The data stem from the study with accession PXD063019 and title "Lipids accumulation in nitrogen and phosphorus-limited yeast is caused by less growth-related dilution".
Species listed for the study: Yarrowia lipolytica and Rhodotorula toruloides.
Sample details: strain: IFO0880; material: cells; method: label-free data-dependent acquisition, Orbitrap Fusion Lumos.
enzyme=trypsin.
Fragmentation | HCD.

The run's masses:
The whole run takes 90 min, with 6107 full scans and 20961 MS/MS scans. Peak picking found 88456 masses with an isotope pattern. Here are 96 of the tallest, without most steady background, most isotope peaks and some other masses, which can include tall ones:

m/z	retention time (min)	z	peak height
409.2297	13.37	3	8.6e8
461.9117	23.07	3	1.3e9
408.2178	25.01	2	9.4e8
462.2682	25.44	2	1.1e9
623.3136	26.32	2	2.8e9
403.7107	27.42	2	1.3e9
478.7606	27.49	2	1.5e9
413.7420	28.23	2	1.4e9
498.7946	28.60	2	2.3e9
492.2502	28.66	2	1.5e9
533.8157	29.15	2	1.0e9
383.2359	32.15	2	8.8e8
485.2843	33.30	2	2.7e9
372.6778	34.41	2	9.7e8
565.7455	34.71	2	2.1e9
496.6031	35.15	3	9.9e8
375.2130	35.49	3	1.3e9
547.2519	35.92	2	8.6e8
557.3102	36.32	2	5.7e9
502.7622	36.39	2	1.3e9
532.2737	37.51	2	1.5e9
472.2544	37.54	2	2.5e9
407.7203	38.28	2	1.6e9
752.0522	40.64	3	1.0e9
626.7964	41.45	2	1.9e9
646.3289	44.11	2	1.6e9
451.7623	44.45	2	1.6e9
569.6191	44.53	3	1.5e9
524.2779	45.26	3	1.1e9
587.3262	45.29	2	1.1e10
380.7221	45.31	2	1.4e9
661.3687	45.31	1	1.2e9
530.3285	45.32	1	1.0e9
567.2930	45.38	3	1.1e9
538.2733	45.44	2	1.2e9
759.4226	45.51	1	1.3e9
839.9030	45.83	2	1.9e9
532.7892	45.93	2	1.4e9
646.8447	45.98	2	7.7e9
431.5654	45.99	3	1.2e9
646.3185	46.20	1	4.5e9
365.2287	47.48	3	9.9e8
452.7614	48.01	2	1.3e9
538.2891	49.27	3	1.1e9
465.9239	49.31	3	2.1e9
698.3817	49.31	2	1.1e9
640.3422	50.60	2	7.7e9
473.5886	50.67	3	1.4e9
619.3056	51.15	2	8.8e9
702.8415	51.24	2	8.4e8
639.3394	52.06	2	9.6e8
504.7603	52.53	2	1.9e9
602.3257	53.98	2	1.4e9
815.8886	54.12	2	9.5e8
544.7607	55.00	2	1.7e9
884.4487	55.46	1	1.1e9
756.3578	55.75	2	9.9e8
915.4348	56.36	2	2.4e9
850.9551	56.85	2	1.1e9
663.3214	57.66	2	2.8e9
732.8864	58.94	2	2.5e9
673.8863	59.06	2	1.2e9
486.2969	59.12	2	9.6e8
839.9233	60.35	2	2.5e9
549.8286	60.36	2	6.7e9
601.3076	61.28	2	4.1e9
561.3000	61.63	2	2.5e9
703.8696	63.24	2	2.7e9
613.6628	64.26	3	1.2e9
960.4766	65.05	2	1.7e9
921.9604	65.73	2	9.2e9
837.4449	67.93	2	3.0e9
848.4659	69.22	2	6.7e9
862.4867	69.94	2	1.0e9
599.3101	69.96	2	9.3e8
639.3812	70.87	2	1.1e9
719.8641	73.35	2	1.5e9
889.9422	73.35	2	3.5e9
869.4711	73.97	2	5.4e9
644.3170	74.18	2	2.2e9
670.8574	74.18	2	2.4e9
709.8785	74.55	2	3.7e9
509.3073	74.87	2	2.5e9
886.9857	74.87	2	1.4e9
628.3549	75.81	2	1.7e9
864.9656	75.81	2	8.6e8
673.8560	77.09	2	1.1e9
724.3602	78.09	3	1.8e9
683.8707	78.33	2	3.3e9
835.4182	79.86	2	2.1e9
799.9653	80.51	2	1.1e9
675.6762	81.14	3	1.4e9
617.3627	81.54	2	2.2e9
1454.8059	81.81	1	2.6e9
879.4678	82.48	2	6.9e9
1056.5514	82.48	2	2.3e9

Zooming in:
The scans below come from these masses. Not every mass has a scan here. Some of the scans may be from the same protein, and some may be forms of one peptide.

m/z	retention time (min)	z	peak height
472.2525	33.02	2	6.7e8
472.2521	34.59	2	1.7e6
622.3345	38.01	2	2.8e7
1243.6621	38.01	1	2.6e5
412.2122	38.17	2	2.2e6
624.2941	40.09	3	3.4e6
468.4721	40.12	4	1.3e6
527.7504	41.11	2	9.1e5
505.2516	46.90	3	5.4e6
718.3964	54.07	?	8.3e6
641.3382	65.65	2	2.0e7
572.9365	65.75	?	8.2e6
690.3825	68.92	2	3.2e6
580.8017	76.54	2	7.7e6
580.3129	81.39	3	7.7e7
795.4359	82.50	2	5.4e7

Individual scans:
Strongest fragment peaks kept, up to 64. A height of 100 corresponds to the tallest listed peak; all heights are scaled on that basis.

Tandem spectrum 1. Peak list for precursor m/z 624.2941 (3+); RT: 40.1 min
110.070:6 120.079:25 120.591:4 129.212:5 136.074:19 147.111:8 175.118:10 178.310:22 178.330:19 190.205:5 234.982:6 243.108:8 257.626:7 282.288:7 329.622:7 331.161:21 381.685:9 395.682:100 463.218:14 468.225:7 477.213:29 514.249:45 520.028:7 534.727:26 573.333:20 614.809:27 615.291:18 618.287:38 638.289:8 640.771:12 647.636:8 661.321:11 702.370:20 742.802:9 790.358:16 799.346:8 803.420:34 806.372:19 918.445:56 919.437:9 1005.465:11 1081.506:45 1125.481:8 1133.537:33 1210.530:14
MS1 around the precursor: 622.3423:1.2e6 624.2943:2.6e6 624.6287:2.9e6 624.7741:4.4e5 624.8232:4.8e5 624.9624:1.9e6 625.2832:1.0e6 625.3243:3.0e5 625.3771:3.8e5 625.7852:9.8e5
Candidates, best first:
1) RYGHFEYDTEGEIVR: almost certain
Protein: Adenylosuccinate synthetase (AAT19DRAFT_12170, A0A2T0AFH0)
Fragment matches: [(110.070, "imm H"), (120.079, "imm F"), (136.074, "imm Y"), (175.118, "y1"), (257.626, "b4++"), (331.161, "b5++"), (395.682, "b6++"), (477.213, "b7++"), (514.249, "b4"), (534.727, "b8++"), (573.333, "y5"), (618.287, "precursor-H2O+++"), (640.771, "b10-H2O++"), (661.321, "b5"), (702.370, "y6"), (742.802, "b12++"), (790.358, "b6"), (799.346, "b13++"), (803.420, "y7"), (918.445, "y8"), (1081.506, "y9")]

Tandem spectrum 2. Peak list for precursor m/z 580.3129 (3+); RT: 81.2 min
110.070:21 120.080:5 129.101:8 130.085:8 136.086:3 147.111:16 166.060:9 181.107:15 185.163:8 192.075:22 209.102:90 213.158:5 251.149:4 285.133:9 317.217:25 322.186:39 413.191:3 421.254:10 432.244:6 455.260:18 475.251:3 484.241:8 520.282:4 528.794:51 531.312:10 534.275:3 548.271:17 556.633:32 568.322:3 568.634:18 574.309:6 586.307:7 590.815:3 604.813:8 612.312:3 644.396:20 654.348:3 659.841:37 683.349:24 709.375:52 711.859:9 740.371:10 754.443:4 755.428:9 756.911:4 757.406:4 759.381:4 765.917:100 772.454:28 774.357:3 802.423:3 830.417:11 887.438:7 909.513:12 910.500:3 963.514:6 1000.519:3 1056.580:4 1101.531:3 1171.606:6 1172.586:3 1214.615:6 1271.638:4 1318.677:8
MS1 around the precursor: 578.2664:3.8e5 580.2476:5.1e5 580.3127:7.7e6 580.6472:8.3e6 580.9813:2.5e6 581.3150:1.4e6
Candidates, best first:
1) AHLVFDFHQIVDGLK: almost certain
Protein: Adenylosuccinate synthetase (AAT19DRAFT_12170, A0A2T0AFH0)
Fragment matches: [(110.070, "imm H"), (120.080, "imm F"), (129.101, "y1-H2O"), (130.085, "y1-NH3"), (147.111, "y1"), (181.107, "a2"), (185.163, "internal LV-CO"), (209.102, "b2"), (213.158, "internal LV"), (251.149, "internal HL"), (285.133, "internal FH"), (317.217, "y3"), (322.186, "b3"), (413.191, "internal FHQ"), (421.254, "b4"), (432.244, "y4"), (455.260, "y8++"), (475.251, "internal LVFD"), (484.241, "b8++"), (520.282, "y9-NH3++"), (528.794, "y9++"), (531.312, "y5"), (548.271, "b9++"), (556.633, "y14+++"), (568.322, "b5"), (574.309, "precursor-H2O+++"), (586.307, "y10++"), (604.813, "b10++"), (644.396, "y6"), (654.348, "b11++"), (659.841, "y11++"), (683.349, "b6"), (709.375, "y12++"), (711.859, "b12++"), (740.371, "b13++"), (754.443, "y7-H2O"), (755.428, "y7-NH3"), (756.911, "y13-H2O++"), (757.406, "y13-NH3++"), (765.917, "y13++"), (772.454, "y7"), (802.423, "a7"), (830.417, "b7"), (909.513, "y8"), (1056.580, "y9"), (1171.606, "y10"), (1318.677, "y11")]

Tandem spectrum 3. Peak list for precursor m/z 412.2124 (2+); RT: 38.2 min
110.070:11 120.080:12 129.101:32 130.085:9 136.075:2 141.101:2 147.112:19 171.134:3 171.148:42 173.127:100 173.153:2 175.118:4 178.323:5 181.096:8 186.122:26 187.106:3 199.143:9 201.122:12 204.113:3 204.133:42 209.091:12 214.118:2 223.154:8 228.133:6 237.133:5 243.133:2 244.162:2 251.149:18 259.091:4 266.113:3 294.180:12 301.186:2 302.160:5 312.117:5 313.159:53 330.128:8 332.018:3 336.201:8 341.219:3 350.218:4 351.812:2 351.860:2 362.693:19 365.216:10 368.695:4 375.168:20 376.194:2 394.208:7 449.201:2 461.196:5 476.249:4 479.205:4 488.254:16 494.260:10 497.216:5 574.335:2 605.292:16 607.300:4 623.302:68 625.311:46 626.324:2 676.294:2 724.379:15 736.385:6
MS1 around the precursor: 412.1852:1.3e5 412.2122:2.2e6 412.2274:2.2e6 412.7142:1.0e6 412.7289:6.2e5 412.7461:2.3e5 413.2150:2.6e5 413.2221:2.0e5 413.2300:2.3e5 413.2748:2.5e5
Candidates, best first:
1) SLEEAFK: highly likely
Protein: BY PROTMAP: gi|472581969|gb|EMS19677.1| NmrA family transcriptional regulator [Rhodosporidium toruloides NP11] gi|647395016|emb|CDR36252.1| RHTO0S01e17568g1_1 [Rhodosporidium toruloides] (FGENESH: predicted gene_1.798, A0A0K3C8J1)
Fragment matches: [(120.080, "imm F"), (129.101, "y1-H2O"), (130.085, "y1-NH3"), (147.112, "y1"), (173.127, "a2"), (201.122, "b2"), (294.180, "y2"), (312.117, "internal EEA-H2O"), (330.128, "internal EEA"), (365.216, "y3"), (368.695, "y6++"), (476.249, "y4-H2O"), (494.260, "y4"), (605.292, "y5-H2O"), (623.302, "y5"), (736.385, "y6")]

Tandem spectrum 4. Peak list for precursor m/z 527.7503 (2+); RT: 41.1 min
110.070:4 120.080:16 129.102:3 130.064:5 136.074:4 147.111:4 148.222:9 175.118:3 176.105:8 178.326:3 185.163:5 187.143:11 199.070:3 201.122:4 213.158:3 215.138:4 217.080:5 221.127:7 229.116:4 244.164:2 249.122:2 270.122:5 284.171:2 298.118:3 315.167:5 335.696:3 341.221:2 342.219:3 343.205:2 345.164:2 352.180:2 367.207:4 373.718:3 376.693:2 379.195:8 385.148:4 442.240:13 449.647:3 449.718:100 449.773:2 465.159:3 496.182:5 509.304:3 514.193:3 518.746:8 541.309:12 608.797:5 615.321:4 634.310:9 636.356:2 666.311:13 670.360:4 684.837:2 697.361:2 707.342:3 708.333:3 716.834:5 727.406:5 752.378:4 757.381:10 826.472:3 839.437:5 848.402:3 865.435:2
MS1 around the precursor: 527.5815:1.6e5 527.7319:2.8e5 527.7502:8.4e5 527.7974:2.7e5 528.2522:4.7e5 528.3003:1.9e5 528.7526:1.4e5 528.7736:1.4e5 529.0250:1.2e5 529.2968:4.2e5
Candidates, best first:
1) (pyro)-QWSEVTGHK: almost certain
Protein: BY PROTMAP: gi|472581969|gb|EMS19677.1| NmrA family transcriptional regulator [Rhodosporidium toruloides NP11] gi|647395016|emb|CDR36252.1| RHTO0S01e17568g1_1 [Rhodosporidium toruloides] (FGENESH: predicted gene_1.798, A0A0K3C8J1)
Fragment matches: [(110.070, "imm H"), (129.102, "y1-H2O"), (147.111, "y1"), (270.122, "a2"), (284.171, "y2"), (298.118, "b2"), (379.195, "y7++"), (385.148, "b3"), (442.240, "y4"), (496.182, "b4-H2O"), (514.193, "b4"), (518.746, "precursor-H2O++"), (541.309, "y5"), (757.381, "y7")]

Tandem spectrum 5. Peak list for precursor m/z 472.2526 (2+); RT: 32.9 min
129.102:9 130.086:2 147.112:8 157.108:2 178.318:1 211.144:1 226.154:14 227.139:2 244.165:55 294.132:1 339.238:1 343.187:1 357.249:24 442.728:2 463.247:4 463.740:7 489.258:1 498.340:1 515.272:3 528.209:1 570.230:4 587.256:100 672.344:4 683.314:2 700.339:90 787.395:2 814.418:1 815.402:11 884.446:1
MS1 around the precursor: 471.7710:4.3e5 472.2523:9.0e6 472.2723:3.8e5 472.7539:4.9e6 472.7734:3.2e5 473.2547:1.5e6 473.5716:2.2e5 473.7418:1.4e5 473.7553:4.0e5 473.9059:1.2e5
Candidates, best first:
1) RWEDLPK: almost certain
Protein: Adenylosuccinate synthetase (AAT19DRAFT_12170, A0A2T0AFH0)
Fragment matches: [(129.102, "y1-H2O"), (130.086, "y1-NH3"), (147.112, "y1"), (211.144, "internal LP"), (226.154, "y2-H2O"), (227.139, "y2-NH3"), (244.165, "y2"), (294.132, "b4++"), (339.238, "y3-H2O"), (343.187, "b2"), (357.249, "y3"), (463.247, "precursor-H2O++"), (463.740, "precursor-NH3++"), (570.230, "b4-NH3"), (587.256, "b4"), (672.344, "a5"), (683.314, "b5-NH3"), (700.339, "b5"), (787.395, "y6")]

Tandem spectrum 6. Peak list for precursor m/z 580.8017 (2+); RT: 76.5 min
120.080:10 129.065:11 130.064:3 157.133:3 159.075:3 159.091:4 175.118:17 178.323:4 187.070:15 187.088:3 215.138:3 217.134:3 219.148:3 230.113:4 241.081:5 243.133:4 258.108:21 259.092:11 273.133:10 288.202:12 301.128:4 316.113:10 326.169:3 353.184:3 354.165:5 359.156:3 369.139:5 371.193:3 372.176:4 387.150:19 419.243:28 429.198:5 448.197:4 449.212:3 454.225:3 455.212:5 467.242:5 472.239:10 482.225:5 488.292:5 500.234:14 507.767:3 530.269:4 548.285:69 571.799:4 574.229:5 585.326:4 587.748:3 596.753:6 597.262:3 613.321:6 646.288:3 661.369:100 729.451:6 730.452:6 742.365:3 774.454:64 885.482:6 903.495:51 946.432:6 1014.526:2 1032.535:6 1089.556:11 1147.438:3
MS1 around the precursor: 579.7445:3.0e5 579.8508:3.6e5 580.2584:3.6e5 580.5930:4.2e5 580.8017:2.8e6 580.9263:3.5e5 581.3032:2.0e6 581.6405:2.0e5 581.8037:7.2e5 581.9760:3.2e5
Candidates, best first:
1) AGEELLEMLR: almost certain
Protein: BY PROTMAP: gi|472581969|gb|EMS19677.1| NmrA family transcriptional regulator [Rhodosporidium toruloides NP11] gi|647395016|emb|CDR36252.1| RHTO0S01e17568g1_1 [Rhodosporidium toruloides] (FGENESH: predicted gene_1.798, A0A0K3C8J1)
Fragment matches: [(129.065, "b2"), (159.075, "internal GE-CO"), (175.118, "y1"), (187.070, "internal GE"), (215.138, "internal EL-CO"), (230.113, "a3"), (241.081, "internal EE-H2O"), (243.133, "internal EL"), (258.108, "b3"), (259.092, "internal EE"), (288.202, "y2"), (316.113, "internal GEE"), (354.165, "internal EEL-H2O"), (359.156, "a4"), (369.139, "b4-H2O"), (372.176, "internal EEL"), (387.150, "b4"), (419.243, "y3"), (429.198, "internal GEEL"), (472.239, "a5"), (482.225, "b5-H2O"), (500.234, "b5"), (507.767, "y8-H2O++"), (530.269, "y4-H2O"), (548.285, "y4"), (571.799, "precursor-H2O++"), (585.326, "a6"), (613.321, "b6"), (661.369, "y5"), (742.365, "b7"), (774.454, "y6"), (885.482, "y7-H2O"), (903.495, "y7"), (1014.526, "y8-H2O"), (1032.535, "y8"), (1089.556, "y9")]

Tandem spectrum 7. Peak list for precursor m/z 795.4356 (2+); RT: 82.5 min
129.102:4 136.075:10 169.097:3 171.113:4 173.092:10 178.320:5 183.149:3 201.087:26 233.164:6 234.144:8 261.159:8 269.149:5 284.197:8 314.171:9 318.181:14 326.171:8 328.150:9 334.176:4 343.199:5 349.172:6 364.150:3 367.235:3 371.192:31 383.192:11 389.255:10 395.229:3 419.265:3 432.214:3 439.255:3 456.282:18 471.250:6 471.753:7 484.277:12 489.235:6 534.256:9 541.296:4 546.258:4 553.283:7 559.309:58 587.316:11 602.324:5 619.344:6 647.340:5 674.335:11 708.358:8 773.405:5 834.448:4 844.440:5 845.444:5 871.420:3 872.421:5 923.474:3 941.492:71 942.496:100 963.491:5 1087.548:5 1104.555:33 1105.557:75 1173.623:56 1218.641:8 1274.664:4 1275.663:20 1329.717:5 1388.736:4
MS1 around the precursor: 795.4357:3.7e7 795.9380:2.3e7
Candidates, best first:
1) FLGVPIEYIGTGPAR: more likely than not
Protein: Adenylosuccinate synthetase (AAT19DRAFT_12170, A0A2T0AFH0), if the peptide is right
Fragment matches: [(136.075, "imm Y"), (233.164, "a2"), (261.159, "b2"), (318.181, "b3"), (587.316, "y11++"), (834.448, "y8"), (963.491, "y9"), (1173.623, "y11"), (1329.717, "y13")]

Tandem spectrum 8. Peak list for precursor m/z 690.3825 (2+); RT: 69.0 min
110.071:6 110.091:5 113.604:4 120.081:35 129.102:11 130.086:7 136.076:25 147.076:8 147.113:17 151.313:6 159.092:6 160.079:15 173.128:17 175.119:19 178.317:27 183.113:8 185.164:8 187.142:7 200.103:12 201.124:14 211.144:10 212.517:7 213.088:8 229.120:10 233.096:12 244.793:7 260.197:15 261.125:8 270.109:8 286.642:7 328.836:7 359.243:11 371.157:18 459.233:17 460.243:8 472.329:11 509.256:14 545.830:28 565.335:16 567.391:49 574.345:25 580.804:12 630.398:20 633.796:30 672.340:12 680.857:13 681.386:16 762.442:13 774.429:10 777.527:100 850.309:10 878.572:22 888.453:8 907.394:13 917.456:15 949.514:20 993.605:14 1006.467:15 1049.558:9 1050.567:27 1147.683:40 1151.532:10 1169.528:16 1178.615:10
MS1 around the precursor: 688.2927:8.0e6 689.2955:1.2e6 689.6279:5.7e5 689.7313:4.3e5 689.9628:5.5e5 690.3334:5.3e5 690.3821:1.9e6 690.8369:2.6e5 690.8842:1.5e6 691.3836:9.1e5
Candidates, best first:
1) MTGPDTPLPPIIK: almost certain
Protein: BY PROTMAP: gi|647401580|emb|CDR47921.1| RHTO0S15e03686g1_1 [Rhodosporidium toruloides] (FGENESH: predicted gene_7.386, A0A0K3CI07)
Fragment matches: [(129.102, "y1-H2O"), (130.086, "y1-NH3"), (147.113, "y1"), (233.096, "b2"), (260.197, "y2"), (270.109, "internal GPD"), (371.157, "internal TGPD"), (545.830, "y10++"), (565.335, "y11-H2O++"), (567.391, "y5"), (574.345, "y11++"), (681.386, "precursor-H2O++"), (777.527, "y7"), (878.572, "y8"), (993.605, "y9"), (1147.683, "y11")]

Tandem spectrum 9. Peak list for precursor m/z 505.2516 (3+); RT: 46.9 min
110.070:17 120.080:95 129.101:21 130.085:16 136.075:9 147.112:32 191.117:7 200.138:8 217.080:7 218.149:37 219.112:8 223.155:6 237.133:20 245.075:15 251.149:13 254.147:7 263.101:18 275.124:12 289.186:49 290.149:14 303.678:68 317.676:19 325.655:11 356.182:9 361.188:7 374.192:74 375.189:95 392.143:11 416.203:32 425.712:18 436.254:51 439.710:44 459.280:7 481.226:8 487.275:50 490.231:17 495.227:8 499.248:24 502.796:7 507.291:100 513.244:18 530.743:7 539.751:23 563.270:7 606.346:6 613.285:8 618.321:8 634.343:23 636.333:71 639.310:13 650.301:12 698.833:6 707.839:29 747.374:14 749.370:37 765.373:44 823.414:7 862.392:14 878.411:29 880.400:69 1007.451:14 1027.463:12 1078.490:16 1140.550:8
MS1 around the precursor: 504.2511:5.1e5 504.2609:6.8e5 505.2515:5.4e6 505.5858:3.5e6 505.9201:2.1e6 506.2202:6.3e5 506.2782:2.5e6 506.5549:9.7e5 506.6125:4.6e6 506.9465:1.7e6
Candidates, best first:
1) VHHLFDEEAFAAK: almost certain
Protein: Adenylosuccinate synthetase (AAT19DRAFT_12170, A0A2T0AFH0)
Fragment matches: [(110.070, "imm H"), (120.080, "imm F"), (129.101, "y1-H2O"), (130.085, "y1-NH3"), (147.112, "y1"), (191.117, "internal AF-CO"), (200.138, "y2-H2O"), (217.080, "internal DE-CO"), (218.149, "y2"), (219.112, "internal AF"), (223.155, "internal HL-CO"), (237.133, "b2"), (245.075, "internal DE"), (251.149, "internal HL"), (254.147, "y5++"), (263.101, "internal FD"), (275.124, "internal HH"), (289.186, "y3"), (290.149, "internal AFA"), (317.676, "b5++"), (356.182, "b3-H2O"), (361.188, "internal AFAA"), (374.192, "b3"), (375.189, "b6++"), (392.143, "internal FDE"), (436.254, "y4"), (439.710, "b7++"), (459.280, "a4"), (487.275, "b4"), (495.227, "b8-H2O++"), (499.248, "precursor-H2O+++"), (507.291, "y5"), (513.244, "internal HLFD"), (530.743, "b9-H2O++"), (539.751, "b9++"), (606.346, "a5"), (613.285, "b10++"), (618.321, "y6-H2O"), (634.343, "b5"), (636.333, "y6"), (639.310, "y11++"), (698.833, "y12-H2O++"), (707.839, "y12++"), (749.370, "b6"), (765.373, "y7"), (862.392, "y8-H2O"), (878.411, "b7"), (880.400, "y8"), (1007.451, "b8"), (1027.463, "y9"), (1078.490, "b9"), (1140.550, "y10")]

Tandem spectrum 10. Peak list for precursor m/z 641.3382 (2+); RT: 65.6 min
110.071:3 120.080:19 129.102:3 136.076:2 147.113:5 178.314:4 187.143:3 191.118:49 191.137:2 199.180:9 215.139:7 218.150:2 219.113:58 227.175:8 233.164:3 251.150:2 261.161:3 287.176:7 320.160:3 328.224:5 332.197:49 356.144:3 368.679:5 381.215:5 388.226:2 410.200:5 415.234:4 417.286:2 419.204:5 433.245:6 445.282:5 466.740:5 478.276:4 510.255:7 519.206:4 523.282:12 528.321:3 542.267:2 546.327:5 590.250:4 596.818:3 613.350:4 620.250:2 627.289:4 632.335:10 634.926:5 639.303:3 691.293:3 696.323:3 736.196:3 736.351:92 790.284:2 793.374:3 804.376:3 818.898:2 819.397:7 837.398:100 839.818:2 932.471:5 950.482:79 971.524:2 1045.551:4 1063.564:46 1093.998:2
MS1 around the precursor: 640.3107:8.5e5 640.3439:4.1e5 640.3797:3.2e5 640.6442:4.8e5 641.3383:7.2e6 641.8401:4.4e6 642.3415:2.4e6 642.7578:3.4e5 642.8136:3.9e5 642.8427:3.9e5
Candidates, best first:
1) AFLLTPEEYAK: almost certain
Protein: Ribosomal lysine N-methyltransferase 4 (AAT19DRAFT_12910, A0A2T0AD04)
Fragment matches: [(120.080, "imm F"), (129.102, "y1-H2O"), (136.076, "imm Y"), (147.113, "y1"), (187.143, "internal LT-CO"), (191.118, "a2"), (199.180, "internal LL-CO"), (215.139, "internal LT"), (218.150, "y2"), (219.113, "b2"), (227.175, "internal LL"), (233.164, "internal FL-CO"), (261.161, "internal FL"), (328.224, "internal LLT"), (332.197, "b3"), (356.144, "internal PEE"), (368.679, "y6++"), (381.215, "y3"), (410.200, "y7-H2O++"), (417.286, "a4"), (419.204, "y7++"), (445.282, "b4"), (466.740, "y8-H2O++"), (510.255, "y4"), (519.206, "internal PEEY"), (523.282, "y9-H2O++"), (528.321, "b5-H2O"), (546.327, "b5"), (590.250, "internal PEEYA"), (596.818, "y10-H2O++"), (632.335, "precursor-H2O++"), (639.303, "y5"), (736.351, "y6"), (819.397, "y7-H2O"), (837.398, "y7"), (932.471, "y8-H2O"), (950.482, "y8"), (1045.551, "y9-H2O"), (1063.564, "y9")]

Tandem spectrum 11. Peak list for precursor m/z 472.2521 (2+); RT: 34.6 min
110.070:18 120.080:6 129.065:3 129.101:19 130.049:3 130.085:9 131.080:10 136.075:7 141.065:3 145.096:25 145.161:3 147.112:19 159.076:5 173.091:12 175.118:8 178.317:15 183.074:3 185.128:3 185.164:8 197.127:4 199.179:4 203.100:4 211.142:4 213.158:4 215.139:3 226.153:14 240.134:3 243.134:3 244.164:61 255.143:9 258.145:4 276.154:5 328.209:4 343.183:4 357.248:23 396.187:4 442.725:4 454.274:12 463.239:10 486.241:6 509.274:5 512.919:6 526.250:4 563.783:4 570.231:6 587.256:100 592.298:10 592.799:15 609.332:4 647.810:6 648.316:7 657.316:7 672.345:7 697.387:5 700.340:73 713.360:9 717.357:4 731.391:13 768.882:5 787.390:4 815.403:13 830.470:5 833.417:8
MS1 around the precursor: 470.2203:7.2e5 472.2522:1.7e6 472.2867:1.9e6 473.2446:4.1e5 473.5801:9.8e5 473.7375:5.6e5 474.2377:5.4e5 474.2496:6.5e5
Same precursor as scan 5, but 2 min later. Recurring here: scan 5's b2, b4, b5, y1, y2, y3 and y6.
Candidates, best first:
1) RWEDLPK: highly likely
Protein: Adenylosuccinate synthetase (AAT19DRAFT_12170, A0A2T0AFH0)
Fragment matches: [(129.101, "y1-H2O"), (130.085, "y1-NH3"), (147.112, "y1"), (211.142, "internal LP"), (226.153, "y2-H2O"), (244.164, "y2"), (343.183, "b2"), (357.248, "y3"), (454.274, "y4-H2O"), (463.239, "precursor-H2O++"), (570.231, "b4-NH3"), (587.256, "b4"), (672.345, "a5"), (700.340, "b5"), (787.390, "y6")]

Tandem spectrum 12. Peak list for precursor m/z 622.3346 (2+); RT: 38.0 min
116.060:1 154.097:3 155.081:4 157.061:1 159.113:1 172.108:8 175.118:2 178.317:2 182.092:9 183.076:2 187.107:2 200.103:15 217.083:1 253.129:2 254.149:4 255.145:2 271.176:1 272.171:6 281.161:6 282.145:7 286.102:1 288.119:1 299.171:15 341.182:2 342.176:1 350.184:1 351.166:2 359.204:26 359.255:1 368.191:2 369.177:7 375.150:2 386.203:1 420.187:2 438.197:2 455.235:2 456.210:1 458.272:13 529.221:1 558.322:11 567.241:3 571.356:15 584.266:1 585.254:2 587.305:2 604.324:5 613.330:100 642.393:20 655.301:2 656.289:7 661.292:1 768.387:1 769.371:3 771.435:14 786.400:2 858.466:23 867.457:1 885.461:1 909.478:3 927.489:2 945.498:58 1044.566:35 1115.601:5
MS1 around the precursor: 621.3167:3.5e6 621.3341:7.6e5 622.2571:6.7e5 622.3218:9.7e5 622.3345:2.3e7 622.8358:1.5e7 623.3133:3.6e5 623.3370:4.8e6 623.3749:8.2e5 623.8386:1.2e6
Candidates, best first:
1) QAVSSEALVSPR: almost certain
Protein: BY PROTMAP: gi|647401580|emb|CDR47921.1| RHTO0S15e03686g1_1 [Rhodosporidium toruloides] (FGENESH: predicted gene_7.386, A0A0K3CI07)
Fragment matches: [(159.113, "internal VS-CO"), (172.108, "a2"), (175.118, "y1"), (182.092, "b2-H2O"), (183.076, "b2-NH3"), (187.107, "internal VS"), (200.103, "b2"), (217.083, "internal SE"), (255.145, "y2-NH3"), (271.176, "a3"), (272.171, "y2"), (281.161, "b3-H2O"), (282.145, "b3-NH3"), (288.119, "internal SEA"), (299.171, "b3"), (342.176, "y3-NH3"), (359.204, "y3"), (368.191, "b4-H2O"), (369.177, "b4-NH3"), (375.150, "internal SSEA"), (386.203, "b4"), (456.210, "b5-NH3"), (458.272, "y4"), (571.356, "y5"), (584.266, "b6-H2O"), (585.254, "b6-NH3"), (613.330, "precursor-H2O++"), (642.393, "y6"), (655.301, "b7-H2O"), (656.289, "b7-NH3"), (768.387, "b8-H2O"), (769.371, "b8-NH3"), (771.435, "y7"), (786.400, "b8"), (858.466, "y8"), (867.457, "b9-H2O"), (885.461, "b9"), (927.489, "y9-H2O"), (945.498, "y9"), (1044.566, "y10"), (1115.601, "y11")]

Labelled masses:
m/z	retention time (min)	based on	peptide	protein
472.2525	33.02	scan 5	RWEDLPK	Adenylosuccinate synthetase (A0A2T0AFH0)
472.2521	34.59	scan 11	RWEDLPK	Adenylosuccinate synthetase (A0A2T0AFH0)
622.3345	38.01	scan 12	QAVSSEALVSPR	BY PROTMAP: gi|647401580|emb|CDR47921.1| RHTO0S15e03686g1_1 [Rhodosporidium toruloides] (A0A0K3CI07)
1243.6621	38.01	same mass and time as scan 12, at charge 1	QAVSSEALVSPR	BY PROTMAP: gi|647401580|emb|CDR47921.1| RHTO0S15e03686g1_1 [Rhodosporidium toruloides] (A0A0K3CI07)
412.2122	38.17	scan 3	SLEEAFK	BY PROTMAP: gi|472581969|gb|EMS19677.1| NmrA family transcriptional regulator [Rhodosporidium toruloides NP11] gi|647395016|emb|CDR36252.1| RHTO0S01e17568g1_1 [Rhodosporidium toruloides] (A0A0K3C8J1)
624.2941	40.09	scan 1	RYGHFEYDTEGEIVR	Adenylosuccinate synthetase (A0A2T0AFH0)
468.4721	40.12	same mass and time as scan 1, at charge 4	RYGHFEYDTEGEIVR	Adenylosuccinate synthetase (A0A2T0AFH0)
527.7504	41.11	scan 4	(pyro)-QWSEVTGHK	BY PROTMAP: gi|472581969|gb|EMS19677.1| NmrA family transcriptional regulator [Rhodosporidium toruloides NP11] gi|647395016|emb|CDR36252.1| RHTO0S01e17568g1_1 [Rhodosporidium toruloides] (A0A0K3C8J1)
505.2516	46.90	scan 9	VHHLFDEEAFAAK	Adenylosuccinate synthetase (A0A2T0AFH0)
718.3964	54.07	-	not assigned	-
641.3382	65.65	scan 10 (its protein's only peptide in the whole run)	AFLLTPEEYAK	Ribosomal lysine N-methyltransferase 4 (A0A2T0AD04) (rests on one peptide)
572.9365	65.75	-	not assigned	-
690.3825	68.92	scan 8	MTGPDTPLPPIIK	BY PROTMAP: gi|647401580|emb|CDR47921.1| RHTO0S15e03686g1_1 [Rhodosporidium toruloides] (A0A0K3CI07)
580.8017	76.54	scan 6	AGEELLEMLR	BY PROTMAP: gi|472581969|gb|EMS19677.1| NmrA family transcriptional regulator [Rhodosporidium toruloides NP11] gi|647395016|emb|CDR36252.1| RHTO0S01e17568g1_1 [Rhodosporidium toruloides] (A0A0K3C8J1)
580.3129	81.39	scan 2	AHLVFDFHQIVDGLK	Adenylosuccinate synthetase (A0A2T0AFH0)
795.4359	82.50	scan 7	FLGVPIEYIGTGPAR (uncertain)	Adenylosuccinate synthetase (A0A2T0AFH0), if the peptide is right

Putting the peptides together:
- Scans 1, 2, 5, 9 and 11: 4 peptides of Adenylosuccinate synthetase (AAT19DRAFT_12170, A0A2T0AFH0). These scans cover residues 114-128, 159-171, 182-196 and 394-400 of its 435 residues. Scan 7 may belong here too.
- Scans 3, 4 and 6: 3 peptides of BY PROTMAP: gi|472581969|gb|EMS19677.1| NmrA family transcriptional regulator [Rhodosporidium toruloides NP11] gi|647395016|emb|CDR36252.1| RHTO0S01e17568g1_1 [Rhodosporidium toruloides] (FGENESH: predicted gene_1.798, A0A0K3C8J1). These scans cover residues 69-75, 240-248 and 270-279 of its 317 residues.
- Scans 8 and 12: 2 peptides of BY PROTMAP: gi|647401580|emb|CDR47921.1| RHTO0S15e03686g1_1 [Rhodosporidium toruloides] (FGENESH: predicted gene_7.386, A0A0K3CI07). These scans cover residues 1-13 and 21-32 of its 595 residues.